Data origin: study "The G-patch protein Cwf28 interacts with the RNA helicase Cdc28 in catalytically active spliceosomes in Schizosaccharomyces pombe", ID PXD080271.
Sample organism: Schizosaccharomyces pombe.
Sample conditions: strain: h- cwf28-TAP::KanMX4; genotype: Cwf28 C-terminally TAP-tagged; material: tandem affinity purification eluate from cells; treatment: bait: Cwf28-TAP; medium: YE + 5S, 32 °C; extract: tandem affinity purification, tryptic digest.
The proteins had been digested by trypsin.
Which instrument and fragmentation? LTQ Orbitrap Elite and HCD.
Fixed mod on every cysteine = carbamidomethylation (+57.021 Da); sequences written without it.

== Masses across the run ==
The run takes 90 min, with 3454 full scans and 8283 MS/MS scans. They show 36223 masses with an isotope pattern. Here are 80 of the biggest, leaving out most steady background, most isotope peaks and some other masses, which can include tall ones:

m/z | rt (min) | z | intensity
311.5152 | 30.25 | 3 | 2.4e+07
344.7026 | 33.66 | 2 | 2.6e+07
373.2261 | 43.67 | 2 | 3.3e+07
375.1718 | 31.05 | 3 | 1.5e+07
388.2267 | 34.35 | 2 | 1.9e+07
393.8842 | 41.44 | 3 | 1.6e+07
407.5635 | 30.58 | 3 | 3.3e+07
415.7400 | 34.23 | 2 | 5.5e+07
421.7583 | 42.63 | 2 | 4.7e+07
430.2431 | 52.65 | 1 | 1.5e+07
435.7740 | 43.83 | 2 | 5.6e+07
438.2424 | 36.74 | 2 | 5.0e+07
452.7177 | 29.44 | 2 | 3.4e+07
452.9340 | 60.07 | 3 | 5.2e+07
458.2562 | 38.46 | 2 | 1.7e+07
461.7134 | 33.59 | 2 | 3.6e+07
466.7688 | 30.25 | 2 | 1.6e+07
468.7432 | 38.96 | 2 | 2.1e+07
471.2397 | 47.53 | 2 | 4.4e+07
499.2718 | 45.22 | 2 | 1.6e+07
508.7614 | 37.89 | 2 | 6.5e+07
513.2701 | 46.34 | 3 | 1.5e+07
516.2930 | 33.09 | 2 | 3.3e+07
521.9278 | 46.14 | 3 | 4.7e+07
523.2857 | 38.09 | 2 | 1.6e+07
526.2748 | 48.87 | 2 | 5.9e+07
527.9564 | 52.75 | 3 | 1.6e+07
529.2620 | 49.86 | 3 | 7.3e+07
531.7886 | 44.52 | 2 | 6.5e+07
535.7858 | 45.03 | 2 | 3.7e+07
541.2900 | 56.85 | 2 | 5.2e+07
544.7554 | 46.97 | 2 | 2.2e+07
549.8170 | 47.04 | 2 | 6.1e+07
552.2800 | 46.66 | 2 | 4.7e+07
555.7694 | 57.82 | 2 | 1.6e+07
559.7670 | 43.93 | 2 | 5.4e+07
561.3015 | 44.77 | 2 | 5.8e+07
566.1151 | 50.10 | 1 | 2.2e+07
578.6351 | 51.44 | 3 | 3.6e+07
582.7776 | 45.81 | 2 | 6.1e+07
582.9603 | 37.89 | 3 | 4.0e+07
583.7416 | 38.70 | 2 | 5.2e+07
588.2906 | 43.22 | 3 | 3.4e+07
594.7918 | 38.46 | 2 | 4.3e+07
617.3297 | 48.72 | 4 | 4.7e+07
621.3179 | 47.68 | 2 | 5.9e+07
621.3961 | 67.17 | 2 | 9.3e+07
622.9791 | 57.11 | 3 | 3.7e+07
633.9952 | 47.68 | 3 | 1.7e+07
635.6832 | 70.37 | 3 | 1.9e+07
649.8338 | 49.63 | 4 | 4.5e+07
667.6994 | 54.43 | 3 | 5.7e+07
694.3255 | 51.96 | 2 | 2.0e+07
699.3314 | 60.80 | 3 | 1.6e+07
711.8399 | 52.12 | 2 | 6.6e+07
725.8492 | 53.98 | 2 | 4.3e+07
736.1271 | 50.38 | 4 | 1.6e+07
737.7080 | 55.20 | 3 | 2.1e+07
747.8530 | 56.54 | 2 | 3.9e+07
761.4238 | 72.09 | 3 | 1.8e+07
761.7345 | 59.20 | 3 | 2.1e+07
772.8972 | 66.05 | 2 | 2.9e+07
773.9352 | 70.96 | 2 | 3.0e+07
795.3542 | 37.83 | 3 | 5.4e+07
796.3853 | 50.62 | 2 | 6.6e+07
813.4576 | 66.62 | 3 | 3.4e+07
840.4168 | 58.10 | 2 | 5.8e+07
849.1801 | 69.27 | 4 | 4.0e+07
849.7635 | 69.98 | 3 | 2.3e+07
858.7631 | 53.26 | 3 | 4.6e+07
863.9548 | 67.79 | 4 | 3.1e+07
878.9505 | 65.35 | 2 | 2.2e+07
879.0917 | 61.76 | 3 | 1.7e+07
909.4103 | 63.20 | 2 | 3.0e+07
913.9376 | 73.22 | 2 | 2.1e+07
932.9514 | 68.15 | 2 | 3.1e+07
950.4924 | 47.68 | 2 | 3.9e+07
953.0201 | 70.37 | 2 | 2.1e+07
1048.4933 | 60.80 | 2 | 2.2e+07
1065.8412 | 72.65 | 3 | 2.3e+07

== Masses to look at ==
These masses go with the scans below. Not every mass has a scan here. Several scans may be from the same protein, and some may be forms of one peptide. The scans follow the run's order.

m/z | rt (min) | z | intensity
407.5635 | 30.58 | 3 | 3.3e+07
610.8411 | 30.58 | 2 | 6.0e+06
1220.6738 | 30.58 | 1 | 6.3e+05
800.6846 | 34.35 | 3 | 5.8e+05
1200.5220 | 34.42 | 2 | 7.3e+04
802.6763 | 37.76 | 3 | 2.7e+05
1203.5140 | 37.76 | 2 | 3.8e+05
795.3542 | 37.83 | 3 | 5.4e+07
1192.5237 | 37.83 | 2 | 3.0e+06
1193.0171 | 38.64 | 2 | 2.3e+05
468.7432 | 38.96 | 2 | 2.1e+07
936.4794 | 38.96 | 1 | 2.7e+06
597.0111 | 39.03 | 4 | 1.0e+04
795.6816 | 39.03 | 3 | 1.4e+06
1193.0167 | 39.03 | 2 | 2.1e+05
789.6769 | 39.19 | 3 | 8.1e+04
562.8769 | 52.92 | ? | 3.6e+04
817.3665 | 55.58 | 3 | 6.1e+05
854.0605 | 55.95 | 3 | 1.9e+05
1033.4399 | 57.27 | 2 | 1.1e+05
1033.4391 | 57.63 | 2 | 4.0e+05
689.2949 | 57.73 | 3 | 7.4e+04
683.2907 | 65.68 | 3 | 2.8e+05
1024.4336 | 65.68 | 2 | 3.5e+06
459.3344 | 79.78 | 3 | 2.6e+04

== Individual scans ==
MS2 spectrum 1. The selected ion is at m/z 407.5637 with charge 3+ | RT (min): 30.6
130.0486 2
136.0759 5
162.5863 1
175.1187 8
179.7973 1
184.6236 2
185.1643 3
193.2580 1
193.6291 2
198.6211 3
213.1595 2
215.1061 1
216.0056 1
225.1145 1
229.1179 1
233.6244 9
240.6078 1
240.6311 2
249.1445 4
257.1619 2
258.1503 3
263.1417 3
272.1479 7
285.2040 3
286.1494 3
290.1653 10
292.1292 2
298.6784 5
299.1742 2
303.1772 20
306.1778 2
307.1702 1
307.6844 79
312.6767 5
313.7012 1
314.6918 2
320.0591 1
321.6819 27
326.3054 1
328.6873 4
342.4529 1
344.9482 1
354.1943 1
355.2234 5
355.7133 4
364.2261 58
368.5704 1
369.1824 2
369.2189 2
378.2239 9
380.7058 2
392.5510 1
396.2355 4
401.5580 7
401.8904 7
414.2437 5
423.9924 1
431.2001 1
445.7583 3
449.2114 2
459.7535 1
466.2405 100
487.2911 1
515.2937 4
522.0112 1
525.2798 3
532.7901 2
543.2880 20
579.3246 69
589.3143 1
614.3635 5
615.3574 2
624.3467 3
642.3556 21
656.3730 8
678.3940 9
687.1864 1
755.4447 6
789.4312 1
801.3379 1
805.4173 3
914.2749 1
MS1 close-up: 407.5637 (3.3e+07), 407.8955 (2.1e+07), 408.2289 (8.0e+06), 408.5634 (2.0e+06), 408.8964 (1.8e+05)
Fragment ions:
  175.1187 y(1)
  303.1772 y(2)
  466.2405 y(3)
  233.6244 y(3) 2+
  579.3246 y(4)
  290.1653 y(4) 2+
  678.3940 y(5)
  532.7901 y(8) 2+
  285.2040 b(2)
  414.2437 b(3)
  543.2880 b(4)
  272.1479 b(4) 2+
  642.3556 b(5)
  321.6819 b(5) 2+
  755.4447 b(6)
  378.2239 b(6) 2+
  459.7535 b(7) 2+
  286.1494 y(2)-NH3
  449.2114 y(3)-NH3
  789.4312 y(6)-H2O
  396.2355 b(3)-H2O
  198.6211 b(3)-H2O 2+
  525.2798 b(4)-H2O
  263.1417 b(4)-H2O 2+
  624.3467 b(5)-H2O
  312.6767 b(5)-H2O 2+
  369.2189 b(6)-H2O 2+
  515.2937 a(4)
  614.3635 a(5)
  401.5580 parent-H2O 3+
  401.8904 parent-NH3 3+
  185.1643 int(VL-CO)
  213.1595 int(VL)
  229.1179 int(EV)
  292.1292 int(YQ)
  136.0759 imm(Y)
Best hit: RKEEVLYQR (99%)
From: Pre-mRNA-splicing factor ATP-dependent RNA helicase-like protein cdc28 (cdc28, Q10752)

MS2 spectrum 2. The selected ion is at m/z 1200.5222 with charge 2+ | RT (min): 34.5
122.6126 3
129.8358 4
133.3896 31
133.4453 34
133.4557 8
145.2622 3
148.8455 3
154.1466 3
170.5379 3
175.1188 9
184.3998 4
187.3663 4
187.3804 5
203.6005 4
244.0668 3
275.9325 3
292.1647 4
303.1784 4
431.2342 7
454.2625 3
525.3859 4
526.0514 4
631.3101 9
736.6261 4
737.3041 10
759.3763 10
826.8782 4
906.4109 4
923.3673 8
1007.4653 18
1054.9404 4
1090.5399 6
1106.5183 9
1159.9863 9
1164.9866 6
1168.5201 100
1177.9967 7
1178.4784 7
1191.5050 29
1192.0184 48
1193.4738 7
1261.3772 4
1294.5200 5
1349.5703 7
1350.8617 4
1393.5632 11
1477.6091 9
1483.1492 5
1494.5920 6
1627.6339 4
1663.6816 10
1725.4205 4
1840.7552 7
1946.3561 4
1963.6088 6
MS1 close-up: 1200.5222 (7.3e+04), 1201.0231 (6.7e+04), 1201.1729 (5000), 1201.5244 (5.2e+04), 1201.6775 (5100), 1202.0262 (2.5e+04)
Fragment ions:
  175.1188 y(1)
  303.1784 y(2)
  431.2342 y(3)
  631.3101 y(5)
  759.3763 y(7)
  906.4109 y(8)
  1007.4653 y(9)
  1106.5183 y(10)
  1054.9404 y(19) 2+
  292.1647 b(2)
  737.3041 b(6)
  923.3673 b(8)
  1294.5200 b(11)
  1393.5632 b(12)
  1840.7552 b(17)
  1477.6091 b(13)-NH3
  1168.5201 parent-CH4SO 2+
  1191.5050 parent-H2O 2+
  1192.0184 parent-NH3 2+
Best hit: YKDSNEGEQNEVTM[Oxidation]GAAEQQR (99%)
From: Pre-mRNA-splicing factor ATP-dependent RNA helicase-like protein cdc28 (cdc28, Q10752)

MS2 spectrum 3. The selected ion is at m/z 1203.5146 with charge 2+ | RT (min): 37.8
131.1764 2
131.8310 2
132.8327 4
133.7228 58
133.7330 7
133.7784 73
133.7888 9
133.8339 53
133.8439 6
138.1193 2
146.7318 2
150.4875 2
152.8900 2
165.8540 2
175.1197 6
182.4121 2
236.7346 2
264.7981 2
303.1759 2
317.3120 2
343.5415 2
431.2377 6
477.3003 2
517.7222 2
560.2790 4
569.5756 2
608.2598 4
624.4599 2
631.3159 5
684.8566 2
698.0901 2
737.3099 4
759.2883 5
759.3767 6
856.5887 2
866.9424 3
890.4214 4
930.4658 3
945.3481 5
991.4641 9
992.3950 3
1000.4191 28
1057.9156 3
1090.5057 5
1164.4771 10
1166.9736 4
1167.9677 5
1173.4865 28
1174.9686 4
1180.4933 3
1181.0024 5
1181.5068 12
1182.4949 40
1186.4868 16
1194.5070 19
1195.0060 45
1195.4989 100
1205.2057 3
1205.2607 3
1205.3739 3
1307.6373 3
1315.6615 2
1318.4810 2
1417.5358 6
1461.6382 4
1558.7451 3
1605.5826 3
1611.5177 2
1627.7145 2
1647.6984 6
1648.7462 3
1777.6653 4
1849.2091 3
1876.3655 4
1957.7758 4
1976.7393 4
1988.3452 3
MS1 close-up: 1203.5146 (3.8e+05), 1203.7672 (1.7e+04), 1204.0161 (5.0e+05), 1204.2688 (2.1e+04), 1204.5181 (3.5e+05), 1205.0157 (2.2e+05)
Against scan 2, this peptide measures about 5.98 Da heavier. Shared peaks include scan 2's y(1), y(2), y(3), y(5) and y(7). Moved by the same mass, divided by the ion's charge: scan 2's y(19) 2+ to 1057.9156.
Fragment ions:
  175.1197 y(1)
  303.1759 y(2)
  431.2377 y(3)
  560.2790 y(4)
  631.3159 y(5)
  759.3767 y(7)
  890.4214 y(8)
  991.4641 y(9)
  1000.4191 y(18) 2+
  1057.9156 y(19) 2+
  608.2598 b(5)
  759.2883 b(6)
  945.3481 b(8)
  1957.7758 b(18)-H2O
  1194.5070 parent-H2O 2+
  1195.0060 parent-NH3 2+
  1195.4989 parent-NH3 2+ isotope
Best hit: YKDSNEGEQNEVTMGAAEQQR plus a sodium ion in place of a proton (+21.982 Da), site not determined (90%)
From: Pre-mRNA-splicing factor ATP-dependent RNA helicase-like protein cdc28 (cdc28, Q10752)

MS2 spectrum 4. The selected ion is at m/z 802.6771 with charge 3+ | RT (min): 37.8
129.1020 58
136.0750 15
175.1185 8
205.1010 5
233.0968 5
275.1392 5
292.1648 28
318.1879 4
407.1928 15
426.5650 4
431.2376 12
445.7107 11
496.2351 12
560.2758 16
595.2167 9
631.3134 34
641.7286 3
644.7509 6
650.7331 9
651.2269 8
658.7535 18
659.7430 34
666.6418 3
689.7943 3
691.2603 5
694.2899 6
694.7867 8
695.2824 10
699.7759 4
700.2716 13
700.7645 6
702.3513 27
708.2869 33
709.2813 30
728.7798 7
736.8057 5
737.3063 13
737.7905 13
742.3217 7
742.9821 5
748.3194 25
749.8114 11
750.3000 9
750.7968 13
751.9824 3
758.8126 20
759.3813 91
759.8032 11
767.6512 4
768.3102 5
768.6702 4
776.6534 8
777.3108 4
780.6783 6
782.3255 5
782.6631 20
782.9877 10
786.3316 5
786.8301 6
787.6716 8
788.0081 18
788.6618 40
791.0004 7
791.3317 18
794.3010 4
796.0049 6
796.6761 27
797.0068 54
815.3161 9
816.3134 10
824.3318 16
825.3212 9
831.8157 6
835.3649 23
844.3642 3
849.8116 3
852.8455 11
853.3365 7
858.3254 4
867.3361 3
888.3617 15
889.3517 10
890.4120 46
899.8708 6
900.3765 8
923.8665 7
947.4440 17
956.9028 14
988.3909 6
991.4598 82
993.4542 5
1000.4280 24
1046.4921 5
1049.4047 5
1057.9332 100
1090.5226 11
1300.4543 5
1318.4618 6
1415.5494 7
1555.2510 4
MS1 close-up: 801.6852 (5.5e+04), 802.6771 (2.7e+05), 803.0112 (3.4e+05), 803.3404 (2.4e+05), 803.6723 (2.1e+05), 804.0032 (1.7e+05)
The same neutral mass as scan 3, at another charge and at about the same time. A modification may sit on another residue here, which would move the fragments between the two sites. Shared peaks include that scan's y(3), y(4), y(5), y(7), y(8), y(9), y(18) 2+ and y(19) 2+.
Fragment ions:
  175.1185 y(1)
  431.2376 y(3)
  560.2758 y(4)
  631.3134 y(5)
  702.3513 y(6)
  759.3813 y(7)
  890.4120 y(8)
  445.7107 y(8) 2+
  991.4598 y(9)
  496.2351 y(9) 2+
  1090.5226 y(10)
  742.3217 y(13) 2+
  835.3649 y(15) 2+
  899.8708 y(16) 2+
  956.9028 y(17) 2+
  1000.4280 y(18) 2+
  1057.9332 y(19) 2+
  748.3194 y(20) 3+
  292.1648 b(2)
  407.1928 b(3)
  737.3063 b(6)
  658.7535 b(11) 2+
  1415.5494 b(12)
  708.2869 b(12) 2+
  758.8126 b(13) 2+
  824.3318 b(14) 2+
  852.8455 b(15) 2+
  888.3617 b(16) 2+
  923.8665 b(17) 2+
  988.3909 b(18) 2+
  1049.4047 y(19)-NH3 2+
  275.1392 b(2)-NH3
  777.3108 b(7)-NH3
  699.7759 b(12)-NH3 2+
  749.8114 b(13)-H2O 2+
  750.3000 b(13)-NH3 2+
  815.3161 b(14)-H2O 2+
  796.6761 parent-H2O 3+
  797.0068 parent-NH3 3+
  205.1010 int(TM-CO)
  233.0968 int(TM)
  136.0750 imm(Y)
  750.7968 b(13)-NH3 2+ isotope
  900.3765 y(16) 2+ isotope
Best hit: YKDSNEGEQNEVTMGAAEQQR, carrying a sodium ion in place of a proton (+21.982 Da) at an undetermined site (90%)
From: Pre-mRNA-splicing factor ATP-dependent RNA helicase-like protein cdc28 (cdc28, Q10752)

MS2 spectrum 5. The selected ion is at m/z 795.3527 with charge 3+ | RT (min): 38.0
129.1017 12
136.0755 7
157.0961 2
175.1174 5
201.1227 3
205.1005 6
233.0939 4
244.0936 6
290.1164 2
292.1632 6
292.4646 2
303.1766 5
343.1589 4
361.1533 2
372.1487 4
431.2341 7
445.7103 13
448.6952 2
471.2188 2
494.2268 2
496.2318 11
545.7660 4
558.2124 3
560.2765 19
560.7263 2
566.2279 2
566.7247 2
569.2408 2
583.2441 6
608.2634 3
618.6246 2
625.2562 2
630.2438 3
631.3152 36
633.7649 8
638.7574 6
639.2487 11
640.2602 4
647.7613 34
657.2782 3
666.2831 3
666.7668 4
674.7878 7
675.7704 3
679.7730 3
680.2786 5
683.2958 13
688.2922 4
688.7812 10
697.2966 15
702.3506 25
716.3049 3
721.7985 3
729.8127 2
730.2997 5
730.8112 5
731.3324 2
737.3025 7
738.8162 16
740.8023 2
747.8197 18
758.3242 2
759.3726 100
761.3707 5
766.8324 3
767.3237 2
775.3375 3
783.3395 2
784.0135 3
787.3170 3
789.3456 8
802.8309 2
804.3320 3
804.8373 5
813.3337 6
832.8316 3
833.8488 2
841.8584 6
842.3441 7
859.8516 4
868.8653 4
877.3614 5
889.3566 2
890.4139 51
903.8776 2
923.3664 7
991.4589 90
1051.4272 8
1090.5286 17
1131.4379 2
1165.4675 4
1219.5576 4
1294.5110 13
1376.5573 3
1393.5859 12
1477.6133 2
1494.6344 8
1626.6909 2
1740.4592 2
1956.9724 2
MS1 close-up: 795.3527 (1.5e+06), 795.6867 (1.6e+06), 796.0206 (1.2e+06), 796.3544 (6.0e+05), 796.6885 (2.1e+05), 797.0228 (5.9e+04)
Relative to scan 2, the neutral mass is about 15.99 Da lighter. The peaks in common include that scan's b(8), b(11), b(12), y(1), y(2), y(3), y(5) and y(7). Shifted by that mass: that scan's y(8) to 890.4139, y(9) to 991.4589, y(10) to 1090.5286.
Fragment ions:
  175.1174 y(1)
  303.1766 y(2)
  431.2341 y(3)
  560.2765 y(4)
  631.3152 y(5)
  702.3506 y(6)
  759.3726 y(7)
  890.4139 y(8)
  445.7103 y(8) 2+
  991.4589 y(9)
  496.2318 y(9) 2+
  1090.5286 y(10)
  545.7660 y(10) 2+
  1219.5576 y(11)
  731.3324 y(13) 2+
  292.1632 b(2)
  494.2268 b(4)
  608.2634 b(5)
  737.3025 b(6)
  923.3664 b(8)
  1051.4272 b(9)
  1165.4675 b(10)
  583.2441 b(10) 2+
  1294.5110 b(11)
  647.7613 b(11) 2+
  1393.5859 b(12)
  697.2966 b(12) 2+
  1494.6344 b(13)
  747.8197 b(13) 2+
  813.3337 b(14) 2+
  841.8584 b(15) 2+
  877.3614 b(16) 2+
  638.7574 b(11)-H2O 2+
  639.2487 b(11)-NH3 2+
  1376.5573 b(12)-NH3
  688.2922 b(12)-H2O 2+
  688.7812 b(12)-NH3 2+
  1477.6133 b(13)-NH3
  738.8162 b(13)-H2O 2+
  804.3320 b(14)-H2O 2+
  804.8373 b(14)-NH3 2+
  832.8316 b(15)-H2O 2+
  868.8653 b(16)-NH3 2+
  903.8776 b(17)-H2O 2+
  789.3456 parent-H2O 3+
  201.1227 int(VT)
  205.1005 int(TM-CO)
  233.0939 int(TM)
  244.0936 int(NE)
  290.1164 int(TMG)
  343.1589 int(NEV)
  361.1533 int(TMGA)
  372.1487 int(EQN)
  471.2188 int(QNEV)
  136.0755 imm(Y)
Best hit: YKDSNEGEQNEVTMGAAEQQR (98%)
From: Pre-mRNA-splicing factor ATP-dependent RNA helicase-like protein cdc28 (cdc28, Q10752)

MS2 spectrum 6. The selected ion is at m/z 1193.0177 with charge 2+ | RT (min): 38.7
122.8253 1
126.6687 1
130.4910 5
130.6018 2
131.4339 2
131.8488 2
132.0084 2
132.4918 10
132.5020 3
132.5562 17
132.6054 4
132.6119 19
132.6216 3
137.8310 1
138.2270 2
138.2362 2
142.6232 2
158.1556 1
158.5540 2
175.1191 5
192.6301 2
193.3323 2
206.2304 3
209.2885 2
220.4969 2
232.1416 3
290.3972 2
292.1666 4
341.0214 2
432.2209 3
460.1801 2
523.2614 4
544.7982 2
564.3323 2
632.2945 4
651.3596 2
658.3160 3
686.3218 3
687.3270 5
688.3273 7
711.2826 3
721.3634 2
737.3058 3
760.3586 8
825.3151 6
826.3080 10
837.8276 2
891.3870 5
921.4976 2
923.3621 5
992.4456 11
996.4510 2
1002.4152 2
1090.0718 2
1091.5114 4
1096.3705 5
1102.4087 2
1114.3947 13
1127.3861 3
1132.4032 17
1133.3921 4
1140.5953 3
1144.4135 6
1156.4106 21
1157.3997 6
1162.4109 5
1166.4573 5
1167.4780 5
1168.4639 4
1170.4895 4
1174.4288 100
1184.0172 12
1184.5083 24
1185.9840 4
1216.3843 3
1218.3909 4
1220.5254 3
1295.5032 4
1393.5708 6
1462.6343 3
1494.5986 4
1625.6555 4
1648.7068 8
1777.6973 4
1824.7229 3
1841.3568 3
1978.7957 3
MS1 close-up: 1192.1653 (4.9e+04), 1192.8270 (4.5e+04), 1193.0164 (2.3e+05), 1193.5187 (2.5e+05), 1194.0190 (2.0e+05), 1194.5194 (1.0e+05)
Against scan 5, this peptide measures about 0.98 Da heavier. Recurring here: scan 5's b(2), b(6), b(8), b(12) and y(1). Moved by the same mass: that scan's y(3) to 432.2209, y(5) to 632.2945, y(7) to 760.3586, y(8) to 891.3870, y(9) to 992.4456.
Fragment ions:
  175.1191 y(1)
  432.2209 y(3)
  632.2945 y(5)
  760.3586 y(7)
  891.3870 y(8)
  992.4456 y(9)
  1091.5114 y(10)
  1220.5254 y(11)
  1462.6343 y(13)
  1648.7068 y(15)
  1978.7957 y(18)
  292.1666 b(2)
  737.3058 b(6)
  923.3621 b(8)
  1393.5708 b(12)
  1494.5986 b(13)
  1625.6555 b(14)
  1824.7229 b(17)
  686.3218 y(6)-NH3
  1184.0172 parent-H2O 2+
  1184.5083 parent-NH3 2+
Best hit: YKDSNEGEQNEVTMGAAEQQ[Deamidated]R (55%); alternatively YKDSNEGEQNEVTMGAAEQ[Deamidated]QR (45%)
The peaks do not settle the modification site.
From: Pre-mRNA-splicing factor ATP-dependent RNA helicase-like protein cdc28 (cdc28, Q10752)

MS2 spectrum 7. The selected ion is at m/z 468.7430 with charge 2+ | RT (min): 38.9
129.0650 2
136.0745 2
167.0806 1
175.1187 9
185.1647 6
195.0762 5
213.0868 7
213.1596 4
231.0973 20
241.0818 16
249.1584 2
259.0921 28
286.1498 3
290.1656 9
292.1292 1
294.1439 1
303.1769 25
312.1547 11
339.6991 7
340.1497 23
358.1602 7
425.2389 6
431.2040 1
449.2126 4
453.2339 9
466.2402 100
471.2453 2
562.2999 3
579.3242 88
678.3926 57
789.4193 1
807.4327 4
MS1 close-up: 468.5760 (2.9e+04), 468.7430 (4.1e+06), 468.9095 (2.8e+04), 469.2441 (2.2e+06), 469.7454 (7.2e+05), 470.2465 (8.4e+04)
Compared with scan 1, this peptide measures about 284.20 Da lighter. Recurring here: scan 1's y(1), y(2), y(3), y(4), y(4) 2+ and y(5). Shifted by that mass: scan 1's b(4) to 259.0921 (b(2) here), b(5) to 358.1602 (b(3) here), b(6) to 471.2453 (b(4) here).
Fragment ions:
  175.1187 y(1)
  303.1769 y(2)
  466.2402 y(3)
  579.3242 y(4)
  290.1656 y(4) 2+
  678.3926 y(5)
  339.6991 y(5) 2+
  807.4327 y(6)
  259.0921 b(2)
  358.1602 b(3)
  471.2453 b(4)
  286.1498 y(2)-NH3
  449.2126 y(3)-NH3
  562.2999 y(4)-NH3
  789.4193 y(6)-H2O
  241.0818 b(2)-H2O
  340.1497 b(3)-H2O
  453.2339 b(4)-H2O
  231.0973 a(2)
  185.1647 int(VL-CO)
  213.1596 int(VL)
  292.1292 int(YQ)
  136.0745 imm(Y)
Best hit: EEVLYQR (99%)
From: Pre-mRNA-splicing factor ATP-dependent RNA helicase-like protein cdc28 (cdc28, Q10752)

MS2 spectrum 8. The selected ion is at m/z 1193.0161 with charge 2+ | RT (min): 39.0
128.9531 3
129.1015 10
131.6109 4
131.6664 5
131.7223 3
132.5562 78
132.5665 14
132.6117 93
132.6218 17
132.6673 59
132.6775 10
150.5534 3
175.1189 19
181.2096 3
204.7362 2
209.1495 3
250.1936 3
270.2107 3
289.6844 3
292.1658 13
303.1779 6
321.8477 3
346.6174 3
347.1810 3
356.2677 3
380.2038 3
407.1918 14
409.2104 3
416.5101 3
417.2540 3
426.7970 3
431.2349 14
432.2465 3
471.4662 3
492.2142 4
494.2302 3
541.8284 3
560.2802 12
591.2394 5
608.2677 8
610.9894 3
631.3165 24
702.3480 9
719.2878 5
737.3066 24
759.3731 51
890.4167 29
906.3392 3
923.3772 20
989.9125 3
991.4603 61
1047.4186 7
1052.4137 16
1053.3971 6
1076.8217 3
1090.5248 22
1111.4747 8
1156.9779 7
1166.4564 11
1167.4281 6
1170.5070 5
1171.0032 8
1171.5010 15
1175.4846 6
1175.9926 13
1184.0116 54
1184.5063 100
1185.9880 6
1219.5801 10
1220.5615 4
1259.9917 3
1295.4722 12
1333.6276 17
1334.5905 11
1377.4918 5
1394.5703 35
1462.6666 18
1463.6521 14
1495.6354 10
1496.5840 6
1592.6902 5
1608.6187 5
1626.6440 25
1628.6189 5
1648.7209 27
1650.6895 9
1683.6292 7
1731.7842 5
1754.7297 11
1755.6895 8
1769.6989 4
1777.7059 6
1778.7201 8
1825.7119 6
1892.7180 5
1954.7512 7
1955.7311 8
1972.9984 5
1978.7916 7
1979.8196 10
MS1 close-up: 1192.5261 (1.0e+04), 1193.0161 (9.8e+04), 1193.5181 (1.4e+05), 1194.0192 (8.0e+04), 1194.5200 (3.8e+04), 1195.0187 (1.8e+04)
Compared with scan 5, this peptide measures about 0.98 Da heavier. Shared peaks include scan 5's y(4), y(5), y(6), y(7), y(8), y(9), y(10) and y(11). Moved by the same mass: that scan's b(9) to 1052.4137, b(10) to 1166.4564, b(12) to 1394.5703, b(13) to 1495.6354.
Fragment ions:
  175.1189 y(1)
  303.1779 y(2)
  431.2349 y(3)
  560.2802 y(4)
  631.3165 y(5)
  702.3480 y(6)
  759.3731 y(7)
  890.4167 y(8)
  991.4603 y(9)
  1090.5248 y(10)
  1219.5801 y(11)
  1333.6276 y(12)
  1462.6666 y(13)
  1648.7209 y(15)
  989.9125 y(18) 2+
  1047.4186 y(19) 2+
  1111.4747 y(20) 2+
  292.1658 b(2)
  407.1918 b(3)
  494.2302 b(4)
  608.2677 b(5)
  737.3066 b(6)
  923.3772 b(8)
  1052.4137 b(9)
  1166.4564 b(10)
  1394.5703 b(12)
  1495.6354 b(13)
  1626.6440 b(14)
  1754.7297 b(16)
  591.2394 b(5)-NH3
  719.2878 b(6)-H2O
  906.3392 b(8)-NH3
  1184.0116 parent-H2O 2+
  1184.5063 parent-NH3 2+
Best hit: YKDSNEGEQ[Deamidated]NEVTMGAAEQQR (98%)
From: Pre-mRNA-splicing factor ATP-dependent RNA helicase-like protein cdc28 (cdc28, Q10752)

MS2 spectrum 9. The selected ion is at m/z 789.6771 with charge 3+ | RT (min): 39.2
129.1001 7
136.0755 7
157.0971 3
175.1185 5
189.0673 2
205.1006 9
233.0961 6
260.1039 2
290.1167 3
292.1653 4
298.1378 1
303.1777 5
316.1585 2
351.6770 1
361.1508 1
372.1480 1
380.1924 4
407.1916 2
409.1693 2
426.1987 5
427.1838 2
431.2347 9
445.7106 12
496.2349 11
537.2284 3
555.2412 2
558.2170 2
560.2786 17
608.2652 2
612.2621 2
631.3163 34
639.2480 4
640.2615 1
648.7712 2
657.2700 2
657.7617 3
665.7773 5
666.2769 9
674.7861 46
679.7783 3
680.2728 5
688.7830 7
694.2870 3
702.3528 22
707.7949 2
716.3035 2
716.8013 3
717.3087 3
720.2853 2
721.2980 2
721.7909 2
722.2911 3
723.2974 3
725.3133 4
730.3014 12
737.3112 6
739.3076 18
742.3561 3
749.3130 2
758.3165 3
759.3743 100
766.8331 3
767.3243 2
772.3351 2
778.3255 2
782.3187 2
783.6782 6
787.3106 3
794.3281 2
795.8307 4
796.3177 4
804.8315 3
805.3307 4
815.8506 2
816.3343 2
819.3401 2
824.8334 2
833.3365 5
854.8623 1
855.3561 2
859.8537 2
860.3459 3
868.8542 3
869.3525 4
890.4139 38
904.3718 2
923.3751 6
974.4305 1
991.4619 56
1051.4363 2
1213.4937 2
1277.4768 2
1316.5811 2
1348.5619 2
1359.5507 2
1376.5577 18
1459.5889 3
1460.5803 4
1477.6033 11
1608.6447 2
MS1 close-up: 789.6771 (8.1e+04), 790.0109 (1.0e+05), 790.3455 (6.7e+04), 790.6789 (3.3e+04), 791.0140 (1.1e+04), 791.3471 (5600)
Relative to scan 5, the neutral mass is about 17.03 Da lighter. Shared peaks include scan 5's y(4), y(5), y(6), y(7), y(8), y(8) 2+, y(9) and y(9) 2+. Moved by the same mass, divided by the ion's charge: scan 5's b(11) to 1277.4768, b(11) 2+ to 639.2480, b(12) to 1376.5577, b(12) 2+ to 688.7830, b(13) to 1477.6033.
Fragment ions:
  175.1185 y(1)
  303.1777 y(2)
  431.2347 y(3)
  560.2786 y(4)
  631.3163 y(5)
  316.1585 y(5) 2+
  702.3528 y(6)
  351.6770 y(6) 2+
  759.3743 y(7)
  380.1924 y(7) 2+
  890.4139 y(8)
  445.7106 y(8) 2+
  991.4619 y(9)
  496.2349 y(9) 2+
  1316.5811 y(12)
  815.8506 y(15) 2+
  292.1653 b(2)
  407.1916 b(3)
  608.2652 b(5)
  737.3112 b(6)
  794.3281 b(7)
  923.3751 b(8)
  1051.4363 b(9)
  1277.4768 b(11)
  639.2480 b(11) 2+
  1376.5577 b(12)
  688.7830 b(12) 2+
  1477.6033 b(13)
  739.3076 b(13) 2+
  1608.6447 b(14)
  804.8315 b(14) 2+
  833.3365 b(15) 2+
  868.8542 b(16) 2+
  904.3718 b(17) 2+
  974.4305 y(9)-NH3
  720.2853 b(6)-NH3
  679.7783 b(12)-H2O 2+
  680.2728 b(12)-NH3 2+
  1459.5889 b(13)-H2O
  1460.5803 b(13)-NH3
  730.3014 b(13)-H2O 2+
  795.8307 b(14)-H2O 2+
  796.3177 b(14)-NH3 2+
  824.8334 b(15)-NH3 2+
  859.8537 b(16)-H2O 2+
  860.3459 b(16)-NH3 2+
  1348.5619 a(12)
  783.6782 parent-H2O 3+
  189.0673 int(MG)
  205.1006 int(TM-CO)
  233.0961 int(TM)
  260.1039 int(MGA)
  290.1167 int(TMG)
  361.1508 int(TMGA)
  427.1838 int(N[Ammonia-loss]EVT)
  136.0755 imm(Y)
  805.3307 b(14) 2+ isotope
  869.3525 b(16) 2+ isotope
Best hit: YKDSNEGEQN[Ammonia-loss]EVTMGAAEQQR (70%); alternatively something else (30%)
From: Pre-mRNA-splicing factor ATP-dependent RNA helicase-like protein cdc28 (cdc28, Q10752), if the peptide is right

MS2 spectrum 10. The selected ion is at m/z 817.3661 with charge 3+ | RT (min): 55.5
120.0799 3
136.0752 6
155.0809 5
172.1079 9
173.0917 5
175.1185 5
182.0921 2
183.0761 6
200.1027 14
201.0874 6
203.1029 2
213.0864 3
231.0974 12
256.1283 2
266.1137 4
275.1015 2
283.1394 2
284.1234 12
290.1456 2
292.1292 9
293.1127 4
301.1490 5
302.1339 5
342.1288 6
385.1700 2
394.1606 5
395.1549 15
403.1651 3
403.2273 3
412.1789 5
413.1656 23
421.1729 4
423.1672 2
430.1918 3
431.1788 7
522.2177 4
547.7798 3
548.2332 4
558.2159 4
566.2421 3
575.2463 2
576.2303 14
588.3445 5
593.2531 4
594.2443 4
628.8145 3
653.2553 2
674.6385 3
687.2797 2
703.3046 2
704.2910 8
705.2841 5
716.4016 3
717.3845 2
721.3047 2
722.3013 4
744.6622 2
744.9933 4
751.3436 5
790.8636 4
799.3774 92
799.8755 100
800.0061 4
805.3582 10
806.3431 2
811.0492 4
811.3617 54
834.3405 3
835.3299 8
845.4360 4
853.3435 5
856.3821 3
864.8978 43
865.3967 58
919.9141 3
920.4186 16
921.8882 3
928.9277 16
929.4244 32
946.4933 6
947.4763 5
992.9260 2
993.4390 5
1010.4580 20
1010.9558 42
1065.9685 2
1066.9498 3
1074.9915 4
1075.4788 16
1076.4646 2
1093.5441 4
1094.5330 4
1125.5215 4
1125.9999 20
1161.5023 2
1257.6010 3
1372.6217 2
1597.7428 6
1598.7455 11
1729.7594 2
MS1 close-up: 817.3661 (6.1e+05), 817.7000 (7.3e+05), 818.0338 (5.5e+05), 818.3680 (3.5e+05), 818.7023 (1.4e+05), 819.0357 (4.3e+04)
Fragment ions:
  175.1185 y(1)
  290.1456 y(2)
  403.2273 y(3)
  588.3445 y(5)
  717.3845 y(6)
  947.4763 y(8)
  1094.5330 y(9)
  547.7798 y(9) 2+
  1257.6010 y(10)
  1372.6217 y(11)
  751.3436 y(12) 2+
  1598.7455 y(13)
  799.8755 y(13) 2+
  1729.7594 y(14)
  865.3967 y(14) 2+
  929.4244 y(15) 2+
  1010.9558 y(16) 2+
  1075.4788 y(17) 2+
  1125.9999 y(18) 2+
  1161.5023 y(19) 2+
  200.1027 b(2)
  301.1490 b(3)
  430.1918 b(4)
  593.2531 b(5)
  721.3047 b(6)
  790.8636 y(13)-H2O 2+
  856.3821 y(14)-H2O 2+
  920.4186 y(15)-H2O 2+
  1066.9498 y(17)-NH3 2+
  182.0921 b(2)-H2O
  183.0761 b(2)-NH3
  283.1394 b(3)-H2O
  284.1234 b(3)-NH3
  412.1789 b(4)-H2O
  413.1656 b(4)-NH3
  575.2463 b(5)-H2O
  576.2303 b(5)-NH3
  703.3046 b(6)-H2O
  704.2910 b(6)-NH3
  834.3405 b(7)-H2O
  835.3299 b(7)-NH3
  172.1079 a(2)
  811.3617 parent-H2O 3+
  155.0809 int(AT-H2O)
  173.0917 int(AT)
  203.1029 int(TE-CO)
  213.0864 int(TE-H2O)
  231.0974 int(TE)
  275.1015 int(EY-H2O)
  292.1292 int(YQ)
  293.1127 int(EY)
  302.1339 int(ATE)
  342.1288 int(PED)
  394.1606 int(TEY)
  421.1729 int(EYQ)
  423.1672 int(YQM)
  522.2177 int(TEYQ)
  120.0799 imm(F)
  136.0752 imm(Y)
Best hit: QATEYQMPEDYFTEQ[Deamidated]GKLDR (70%); alternatively something else (30%)
From: Pre-mRNA-splicing factor ATP-dependent RNA helicase-like protein cdc28 (cdc28, Q10752), if the peptide is right

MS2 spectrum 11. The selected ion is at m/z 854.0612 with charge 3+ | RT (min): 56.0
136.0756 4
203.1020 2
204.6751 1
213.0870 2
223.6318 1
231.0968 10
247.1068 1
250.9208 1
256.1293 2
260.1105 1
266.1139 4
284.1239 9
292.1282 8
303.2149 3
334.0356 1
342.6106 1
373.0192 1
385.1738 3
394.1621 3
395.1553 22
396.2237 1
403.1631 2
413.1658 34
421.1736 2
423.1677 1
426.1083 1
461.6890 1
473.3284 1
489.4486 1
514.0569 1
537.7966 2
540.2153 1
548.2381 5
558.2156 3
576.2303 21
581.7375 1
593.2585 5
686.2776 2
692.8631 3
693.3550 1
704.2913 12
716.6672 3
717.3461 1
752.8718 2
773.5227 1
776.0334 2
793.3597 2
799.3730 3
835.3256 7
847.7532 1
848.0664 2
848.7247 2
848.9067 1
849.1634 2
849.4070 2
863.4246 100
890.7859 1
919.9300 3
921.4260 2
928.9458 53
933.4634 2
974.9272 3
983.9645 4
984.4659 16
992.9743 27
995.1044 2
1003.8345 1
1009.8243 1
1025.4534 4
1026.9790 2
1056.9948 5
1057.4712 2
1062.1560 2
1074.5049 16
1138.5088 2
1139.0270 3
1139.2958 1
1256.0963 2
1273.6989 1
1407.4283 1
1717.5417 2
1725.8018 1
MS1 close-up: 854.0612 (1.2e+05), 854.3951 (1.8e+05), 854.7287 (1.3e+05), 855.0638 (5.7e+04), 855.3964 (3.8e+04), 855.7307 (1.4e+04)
Fragment ions:
  303.2149 y(2)
  537.7966 y(9) 2+
  692.8631 y(11) 2+
  863.4246 y(14) 2+
  928.9458 y(15) 2+
  992.9743 y(16) 2+
  1074.5049 y(17) 2+
  1139.0270 y(18) 2+
  284.1239 b(3)
  413.1658 b(4)
  576.2303 b(5)
  704.2913 b(6)
  835.3256 b(7)
  983.9645 y(16)-H2O 2+
  984.4659 y(16)-NH3 2+
  266.1139 b(3)-H2O
  395.1553 b(4)-H2O
  558.2156 b(5)-H2O
  686.2776 b(6)-H2O
  256.1293 a(3)
  385.1738 a(4)
  548.2381 a(5)
  203.1020 int(TE-CO)
  213.0870 int(TE-H2O)
  231.0968 int(TE)
  292.1282 int(YQ)
  394.1621 int(TEY)
  403.1631 int(EYQ-H2O)
  421.1736 int(EYQ)
  423.1677 int(YQM)
  136.0756 imm(Y)
Best hit: [Gln->pyro-Glu]-QATEYQMPEDYFTEQGKLDRK (90%)
From: Pre-mRNA-splicing factor ATP-dependent RNA helicase-like protein cdc28 (cdc28, Q10752)

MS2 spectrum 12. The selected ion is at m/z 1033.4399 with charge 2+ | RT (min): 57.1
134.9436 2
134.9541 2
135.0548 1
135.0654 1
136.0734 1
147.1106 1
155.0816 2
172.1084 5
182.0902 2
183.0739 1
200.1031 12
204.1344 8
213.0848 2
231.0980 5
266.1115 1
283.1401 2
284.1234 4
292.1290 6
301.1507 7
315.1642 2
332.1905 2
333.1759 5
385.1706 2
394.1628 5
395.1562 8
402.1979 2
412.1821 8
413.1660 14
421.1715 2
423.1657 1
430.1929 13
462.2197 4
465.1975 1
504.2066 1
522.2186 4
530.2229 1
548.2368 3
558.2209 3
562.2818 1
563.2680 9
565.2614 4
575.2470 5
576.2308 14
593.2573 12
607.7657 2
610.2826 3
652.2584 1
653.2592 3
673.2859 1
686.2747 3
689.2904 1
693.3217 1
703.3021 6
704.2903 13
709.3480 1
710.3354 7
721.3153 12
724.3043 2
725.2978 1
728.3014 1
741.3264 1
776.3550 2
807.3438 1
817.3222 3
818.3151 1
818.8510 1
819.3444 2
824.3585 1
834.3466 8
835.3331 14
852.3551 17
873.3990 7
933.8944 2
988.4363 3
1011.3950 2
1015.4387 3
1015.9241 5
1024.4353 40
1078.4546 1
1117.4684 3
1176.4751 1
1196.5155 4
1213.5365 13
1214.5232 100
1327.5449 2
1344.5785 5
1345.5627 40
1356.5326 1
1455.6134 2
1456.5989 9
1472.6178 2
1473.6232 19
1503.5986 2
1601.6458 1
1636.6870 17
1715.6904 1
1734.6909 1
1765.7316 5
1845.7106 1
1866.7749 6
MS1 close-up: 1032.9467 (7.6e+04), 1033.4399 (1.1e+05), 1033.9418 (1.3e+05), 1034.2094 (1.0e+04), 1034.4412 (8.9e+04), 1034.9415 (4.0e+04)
Fragment ions:
  147.1106 y(1)
  204.1344 y(2)
  333.1759 y(3)
  462.2197 y(4)
  563.2680 y(5)
  710.3354 y(6)
  873.3990 y(7)
  1117.4684 y(9)
  1214.5232 y(10)
  607.7657 y(10) 2+
  1345.5627 y(11)
  673.2859 y(11) 2+
  1473.6232 y(12)
  1636.6870 y(13)
  818.8510 y(13) 2+
  1765.7316 y(14)
  1866.7749 y(15)
  933.8944 y(15) 2+
  200.1031 b(2)
  301.1507 b(3)
  430.1929 b(4)
  593.2573 b(5)
  721.3153 b(6)
  852.3551 b(7)
  1078.4546 b(9)
  1356.5326 b(11)
  1503.5986 b(12)
  315.1642 y(3)-H2O
  1196.5155 y(10)-H2O
  1327.5449 y(11)-H2O
  1455.6134 y(12)-H2O
  1456.5989 y(12)-NH3
  182.0902 b(2)-H2O
  183.0739 b(2)-NH3
  283.1401 b(3)-H2O
  284.1234 b(3)-NH3
  412.1821 b(4)-H2O
  413.1660 b(4)-NH3
  575.2470 b(5)-H2O
  576.2308 b(5)-NH3
  703.3021 b(6)-H2O
  704.2903 b(6)-NH3
  834.3466 b(7)-H2O
  835.3331 b(7)-NH3
  1715.6904 b(14)-H2O
  1845.7106 b(15)-NH3
  172.1084 a(2)
  402.1979 a(4)
  565.2614 a(5)
  693.3217 a(6)
  824.3585 a(7)
  1024.4353 parent-H2O 2+
  231.0980 int(TE)
  292.1290 int(YQ)
  394.1628 int(TEY)
  421.1715 int(EYQ)
  465.1975 int(ATEY)
  522.2186 int(TEYQ)
  652.2584 int(PEDYF)
  136.0734 imm(Y)
Best hit: QATEYQMPEDYFTEQ[Deamidated]GK (99%)
From: Pre-mRNA-splicing factor ATP-dependent RNA helicase-like protein cdc28 (cdc28, Q10752)

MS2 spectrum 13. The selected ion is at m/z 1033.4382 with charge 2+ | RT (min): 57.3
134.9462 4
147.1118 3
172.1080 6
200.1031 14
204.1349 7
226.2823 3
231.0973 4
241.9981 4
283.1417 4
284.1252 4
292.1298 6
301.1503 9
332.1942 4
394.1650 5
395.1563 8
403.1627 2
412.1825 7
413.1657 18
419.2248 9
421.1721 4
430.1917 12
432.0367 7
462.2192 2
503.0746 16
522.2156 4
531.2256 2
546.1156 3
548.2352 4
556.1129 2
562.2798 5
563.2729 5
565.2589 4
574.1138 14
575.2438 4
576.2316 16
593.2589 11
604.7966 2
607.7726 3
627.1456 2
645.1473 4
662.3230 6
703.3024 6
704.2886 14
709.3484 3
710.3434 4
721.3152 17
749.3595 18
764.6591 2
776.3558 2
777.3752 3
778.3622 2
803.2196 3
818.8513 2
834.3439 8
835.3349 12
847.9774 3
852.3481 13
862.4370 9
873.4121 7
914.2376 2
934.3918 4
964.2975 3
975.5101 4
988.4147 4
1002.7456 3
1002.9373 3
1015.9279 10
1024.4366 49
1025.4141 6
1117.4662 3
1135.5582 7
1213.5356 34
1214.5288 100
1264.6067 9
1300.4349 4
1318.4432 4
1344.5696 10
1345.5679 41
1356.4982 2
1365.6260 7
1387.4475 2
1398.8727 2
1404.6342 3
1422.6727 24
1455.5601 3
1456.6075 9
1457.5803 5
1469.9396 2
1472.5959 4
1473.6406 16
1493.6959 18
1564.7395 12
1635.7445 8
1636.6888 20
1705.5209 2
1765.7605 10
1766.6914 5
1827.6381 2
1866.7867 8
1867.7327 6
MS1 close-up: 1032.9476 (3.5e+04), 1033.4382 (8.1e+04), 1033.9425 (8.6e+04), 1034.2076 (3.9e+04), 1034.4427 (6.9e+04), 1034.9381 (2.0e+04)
The same precursor as scan 12 and at about the same time. Recurring here: that scan's y(10), y(10) 2+, y(11), y(12), y(13), y(13) 2+, y(14) and y(15).
Fragment ions:
  147.1118 y(1)
  204.1349 y(2)
  462.2192 y(4)
  563.2729 y(5)
  710.3434 y(6)
  873.4121 y(7)
  988.4147 y(8)
  1117.4662 y(9)
  1214.5288 y(10)
  607.7726 y(10) 2+
  1345.5679 y(11)
  1473.6406 y(12)
  1636.6888 y(13)
  818.8513 y(13) 2+
  1765.7605 y(14)
  1866.7867 y(15)
  200.1031 b(2)
  301.1503 b(3)
  430.1917 b(4)
  593.2589 b(5)
  721.3152 b(6)
  852.3481 b(7)
  1456.6075 y(12)-NH3
  283.1417 b(3)-H2O
  284.1252 b(3)-NH3
  412.1825 b(4)-H2O
  413.1657 b(4)-NH3
  575.2438 b(5)-H2O
  576.2316 b(5)-NH3
  703.3024 b(6)-H2O
  704.2886 b(6)-NH3
  834.3439 b(7)-H2O
  835.3349 b(7)-NH3
  172.1080 a(2)
  1024.4366 parent-H2O 2+
  231.0973 int(TE)
  292.1298 int(YQ)
  394.1650 int(TEY)
  403.1627 int(EYQ-H2O)
  421.1721 int(EYQ)
Best hit: QATEYQMPEDYFTEQ[Deamidated]GK (75%); alternatively something else (25%)
From: Pre-mRNA-splicing factor ATP-dependent RNA helicase-like protein cdc28 (cdc28, Q10752), if the peptide is right

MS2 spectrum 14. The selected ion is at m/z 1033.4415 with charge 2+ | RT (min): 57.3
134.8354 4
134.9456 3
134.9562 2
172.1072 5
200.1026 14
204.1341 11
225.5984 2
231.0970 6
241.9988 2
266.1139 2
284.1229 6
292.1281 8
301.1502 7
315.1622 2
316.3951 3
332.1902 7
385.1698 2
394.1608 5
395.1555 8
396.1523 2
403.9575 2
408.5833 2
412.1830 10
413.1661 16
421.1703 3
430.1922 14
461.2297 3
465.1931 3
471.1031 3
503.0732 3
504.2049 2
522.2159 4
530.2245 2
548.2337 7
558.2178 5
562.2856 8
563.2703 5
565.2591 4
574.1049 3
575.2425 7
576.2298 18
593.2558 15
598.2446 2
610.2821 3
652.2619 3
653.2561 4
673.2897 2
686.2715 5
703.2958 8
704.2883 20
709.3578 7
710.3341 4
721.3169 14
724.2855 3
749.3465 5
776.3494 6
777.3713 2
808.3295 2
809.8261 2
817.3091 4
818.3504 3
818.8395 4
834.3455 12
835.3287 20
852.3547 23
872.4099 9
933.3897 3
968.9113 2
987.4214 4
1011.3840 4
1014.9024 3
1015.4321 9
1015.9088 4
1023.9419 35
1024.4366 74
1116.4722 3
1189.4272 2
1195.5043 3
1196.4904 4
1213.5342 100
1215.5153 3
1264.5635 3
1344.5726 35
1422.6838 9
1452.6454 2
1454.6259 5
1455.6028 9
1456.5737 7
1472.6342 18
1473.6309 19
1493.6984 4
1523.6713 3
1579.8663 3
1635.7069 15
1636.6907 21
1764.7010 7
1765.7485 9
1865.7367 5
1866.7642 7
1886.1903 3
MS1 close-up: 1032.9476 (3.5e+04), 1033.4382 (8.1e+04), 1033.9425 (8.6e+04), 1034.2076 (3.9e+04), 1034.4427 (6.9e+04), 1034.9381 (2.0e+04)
Fragment ions:
  204.1341 y(2)
  332.1902 y(3)
  461.2297 y(4)
  562.2856 y(5)
  709.3578 y(6)
  872.4099 y(7)
  1116.4722 y(9)
  1213.5342 y(10)
  1344.5726 y(11)
  1472.6342 y(12)
  1635.7069 y(13)
  818.3504 y(13) 2+
  933.3897 y(15) 2+
  968.9113 y(16) 2+
  200.1026 b(2)
  301.1502 b(3)
  430.1922 b(4)
  593.2558 b(5)
  721.3169 b(6)
  852.3547 b(7)
  315.1622 y(3)-NH3
  1195.5043 y(10)-H2O
  1196.4904 y(10)-NH3
  1454.6259 y(12)-H2O
  1455.6028 y(12)-NH3
  809.8261 y(13)-NH3 2+
  284.1229 b(3)-NH3
  412.1830 b(4)-H2O
  413.1661 b(4)-NH3
  575.2425 b(5)-H2O
  576.2298 b(5)-NH3
  703.2958 b(6)-H2O
  704.2883 b(6)-NH3
  834.3455 b(7)-H2O
  835.3287 b(7)-NH3
  172.1072 a(2)
  565.2591 a(5)
  1023.9419 parent-H2O 2+
  1024.4366 parent-NH3 2+
  231.0970 int(TE)
  292.1281 int(YQ)
  394.1608 int(TEY)
  421.1703 int(EYQ)
  522.2159 int(TEYQ)
  652.2619 int(PEDYF)
  1473.6309 y(12) isotope
Best hit: QATEYQMPEDYFTEQGK isolated at M+1 (90%)
From: Pre-mRNA-splicing factor ATP-dependent RNA helicase-like protein cdc28 (cdc28, Q10752)

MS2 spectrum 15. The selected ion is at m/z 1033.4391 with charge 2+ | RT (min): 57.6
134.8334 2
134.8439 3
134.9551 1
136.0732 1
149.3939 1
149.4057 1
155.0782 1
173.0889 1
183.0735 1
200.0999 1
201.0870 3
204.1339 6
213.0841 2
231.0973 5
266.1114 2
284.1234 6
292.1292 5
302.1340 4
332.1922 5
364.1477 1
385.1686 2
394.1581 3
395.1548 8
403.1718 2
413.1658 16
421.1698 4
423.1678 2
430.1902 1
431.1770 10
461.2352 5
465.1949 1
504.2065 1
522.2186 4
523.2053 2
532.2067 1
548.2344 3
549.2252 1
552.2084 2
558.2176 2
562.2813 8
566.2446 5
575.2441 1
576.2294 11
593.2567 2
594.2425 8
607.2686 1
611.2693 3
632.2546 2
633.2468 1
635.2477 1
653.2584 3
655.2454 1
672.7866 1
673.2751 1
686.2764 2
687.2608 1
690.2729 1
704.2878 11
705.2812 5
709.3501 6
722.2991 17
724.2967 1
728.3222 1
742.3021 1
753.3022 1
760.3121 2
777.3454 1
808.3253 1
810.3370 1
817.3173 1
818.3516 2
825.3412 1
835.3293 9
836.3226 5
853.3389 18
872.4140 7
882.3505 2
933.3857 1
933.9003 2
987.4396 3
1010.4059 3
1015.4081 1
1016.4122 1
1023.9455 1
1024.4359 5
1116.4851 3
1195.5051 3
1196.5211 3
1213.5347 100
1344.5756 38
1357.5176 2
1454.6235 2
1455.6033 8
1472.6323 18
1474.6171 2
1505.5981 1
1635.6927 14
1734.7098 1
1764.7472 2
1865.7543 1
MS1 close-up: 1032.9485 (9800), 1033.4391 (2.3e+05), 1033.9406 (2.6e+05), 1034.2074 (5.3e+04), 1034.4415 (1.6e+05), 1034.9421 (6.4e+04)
Fragment ions:
  204.1339 y(2)
  332.1922 y(3)
  461.2352 y(4)
  562.2813 y(5)
  709.3501 y(6)
  872.4140 y(7)
  987.4396 y(8)
  1116.4851 y(9)
  1213.5347 y(10)
  607.2686 y(10) 2+
  1344.5756 y(11)
  672.7866 y(11) 2+
  1472.6323 y(12)
  1635.6927 y(13)
  818.3516 y(13) 2+
  1764.7472 y(14)
  201.0870 b(2)
  302.1340 b(3)
  431.1770 b(4)
  594.2425 b(5)
  722.2991 b(6)
  853.3389 b(7)
  1357.5176 b(11)
  1454.6235 y(12)-H2O
  1455.6033 y(12)-NH3
  183.0735 b(2)-H2O
  284.1234 b(3)-H2O
  413.1658 b(4)-H2O
  576.2294 b(5)-H2O
  704.2878 b(6)-H2O
  835.3293 b(7)-H2O
  173.0889 a(2)
  566.2446 a(5)
  825.3412 a(7)
  1024.4359 parent-H2O 2+
  231.0973 int(TE)
  292.1292 int(YQ)
  394.1581 int(TEY)
  421.1698 int(EYQ)
  423.1678 int(YQM)
  465.1949 int(ATEY)
  522.2186 int(TEYQ)
  552.2084 int(EYQM)
  753.3022 int(PEDYFT)
  136.0732 imm(Y)
Best hit: Q[Deamidated]ATEYQMPEDYFTEQGK (99%)
From: Pre-mRNA-splicing factor ATP-dependent RNA helicase-like protein cdc28 (cdc28, Q10752)

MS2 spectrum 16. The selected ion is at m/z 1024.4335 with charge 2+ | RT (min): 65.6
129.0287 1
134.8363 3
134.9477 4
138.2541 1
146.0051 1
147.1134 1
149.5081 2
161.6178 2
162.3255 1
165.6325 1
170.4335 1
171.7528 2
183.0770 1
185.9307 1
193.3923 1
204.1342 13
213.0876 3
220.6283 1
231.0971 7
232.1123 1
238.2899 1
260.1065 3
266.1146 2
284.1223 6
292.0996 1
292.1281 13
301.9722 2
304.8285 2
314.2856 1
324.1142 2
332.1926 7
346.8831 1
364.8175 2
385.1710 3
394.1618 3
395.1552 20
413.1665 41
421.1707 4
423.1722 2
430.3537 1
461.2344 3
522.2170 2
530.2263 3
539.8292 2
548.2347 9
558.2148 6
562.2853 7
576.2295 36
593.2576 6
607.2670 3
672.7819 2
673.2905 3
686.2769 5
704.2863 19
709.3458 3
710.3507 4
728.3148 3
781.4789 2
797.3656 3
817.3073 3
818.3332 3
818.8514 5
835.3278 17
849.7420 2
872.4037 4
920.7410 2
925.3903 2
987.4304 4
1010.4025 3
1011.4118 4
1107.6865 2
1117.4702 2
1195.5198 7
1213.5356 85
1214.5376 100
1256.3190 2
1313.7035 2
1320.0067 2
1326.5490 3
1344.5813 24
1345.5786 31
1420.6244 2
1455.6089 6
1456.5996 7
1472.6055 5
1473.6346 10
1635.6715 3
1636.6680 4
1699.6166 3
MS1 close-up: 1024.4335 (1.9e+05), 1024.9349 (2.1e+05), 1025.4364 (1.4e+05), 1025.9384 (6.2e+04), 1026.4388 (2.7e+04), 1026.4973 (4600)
Relative to scan 11, this peptide measures about 512.31 Da lighter. Recurring here: that scan's b(3), b(4), b(5), b(6) and b(7). Shifted by that mass, divided by the ion's charge: scan 11's y(14) 2+ to 607.2670 (y(10) 2+ here), y(15) 2+ to 672.7819 (y(11) 2+ here).
Fragment ions:
  147.1134 y(1)
  204.1342 y(2)
  332.1926 y(3)
  461.2344 y(4)
  562.2853 y(5)
  709.3458 y(6)
  872.4037 y(7)
  987.4304 y(8)
  1213.5356 y(10)
  607.2670 y(10) 2+
  1344.5813 y(11)
  672.7819 y(11) 2+
  1635.6715 y(13)
  183.0770 b(2)
  284.1223 b(3)
  413.1665 b(4)
  576.2295 b(5)
  704.2863 b(6)
  835.3278 b(7)
  1195.5198 y(10)-H2O
  1326.5490 y(11)-H2O
  1455.6089 y(12)-NH3
  728.3148 y(12)-NH3 2+
  266.1146 b(3)-H2O
  395.1552 b(4)-H2O
  558.2148 b(5)-H2O
  686.2769 b(6)-H2O
  817.3073 b(7)-H2O
  1699.6166 b(14)-NH3
  385.1710 a(4)
  548.2347 a(5)
  213.0876 int(TE-H2O)
  231.0971 int(TE)
  232.1123 int(QM-CO)
  260.1065 int(QM)
  292.1281 int(YQ)
  394.1618 int(TEY)
  421.1707 int(EYQ)
  423.1722 int(YQM)
  522.2170 int(TEYQ)
  1214.5376 y(10) isotope
  1345.5786 y(11) isotope
  1456.5996 y(12)-NH3 isotope
  1636.6680 y(13) isotope
Best hit: [Gln->pyro-Glu]-QATEYQMPEDYFTEQGK (99%)
From: Pre-mRNA-splicing factor ATP-dependent RNA helicase-like protein cdc28 (cdc28, Q10752)

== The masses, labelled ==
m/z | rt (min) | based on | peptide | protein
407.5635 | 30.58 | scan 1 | RKEEVLYQR | cdc28
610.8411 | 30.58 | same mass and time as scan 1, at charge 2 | RKEEVLYQR | cdc28
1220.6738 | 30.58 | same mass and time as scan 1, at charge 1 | RKEEVLYQR | cdc28
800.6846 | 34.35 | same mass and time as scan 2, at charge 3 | YKDSNEGEQNEVTM[Oxidation]GAAEQQR | cdc28
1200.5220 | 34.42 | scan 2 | YKDSNEGEQNEVTM[Oxidation]GAAEQQR | cdc28
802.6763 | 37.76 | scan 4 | YKDSNEGEQNEVTMGAAEQQR, carrying a sodium ion in place of a proton (+21.982 Da) at an undetermined site | cdc28
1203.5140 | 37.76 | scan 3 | YKDSNEGEQNEVTMGAAEQQR + a sodium ion in place of a proton (+21.982 Da) (site open) | cdc28
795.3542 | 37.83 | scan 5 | YKDSNEGEQNEVTMGAAEQQR | cdc28
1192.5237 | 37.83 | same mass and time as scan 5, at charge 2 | YKDSNEGEQNEVTMGAAEQQR | cdc28
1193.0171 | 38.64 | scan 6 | YKDSNEGEQNEVTMGAAEQQ[Deamidated]R (site uncertain) | cdc28
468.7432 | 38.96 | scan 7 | EEVLYQR | cdc28
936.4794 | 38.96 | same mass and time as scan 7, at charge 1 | EEVLYQR | cdc28
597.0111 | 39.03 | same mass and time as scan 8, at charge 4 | YKDSNEGEQ[Deamidated]NEVTMGAAEQQR | cdc28
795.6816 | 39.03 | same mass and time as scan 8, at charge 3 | YKDSNEGEQ[Deamidated]NEVTMGAAEQQR | cdc28
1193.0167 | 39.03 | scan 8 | YKDSNEGEQ[Deamidated]NEVTMGAAEQQR | cdc28
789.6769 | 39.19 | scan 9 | YKDSNEGEQN[Ammonia-loss]EVTMGAAEQQR (uncertain) | cdc28, if the peptide is right
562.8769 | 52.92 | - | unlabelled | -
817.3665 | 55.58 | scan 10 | QATEYQMPEDYFTEQ[Deamidated]GKLDR (uncertain) | cdc28, if the peptide is right
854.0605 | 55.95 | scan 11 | [Gln->pyro-Glu]-QATEYQMPEDYFTEQGKLDRK | cdc28
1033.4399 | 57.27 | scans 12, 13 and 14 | QATEYQMPEDYFTEQ[Deamidated]GK | cdc28
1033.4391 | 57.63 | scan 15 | Q[Deamidated]ATEYQMPEDYFTEQGK | cdc28
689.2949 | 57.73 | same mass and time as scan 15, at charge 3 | Q[Deamidated]ATEYQMPEDYFTEQGK | cdc28
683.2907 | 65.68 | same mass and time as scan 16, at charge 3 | [Gln->pyro-Glu]-QATEYQMPEDYFTEQGK | cdc28
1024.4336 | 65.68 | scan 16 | [Gln->pyro-Glu]-QATEYQMPEDYFTEQGK | cdc28
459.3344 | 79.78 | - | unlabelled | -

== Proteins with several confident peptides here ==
- Scans 1, 2, 3, 4, 5, 6, 7, 8, 11, 12, 14, 15 and 16: 5 peptides of Pre-mRNA-splicing factor ATP-dependent RNA helicase-like protein cdc28 (cdc28, Q10752). These scans cover residues 298-348 of its 1055 residues. Scans 9, 10 and 13 may belong here too.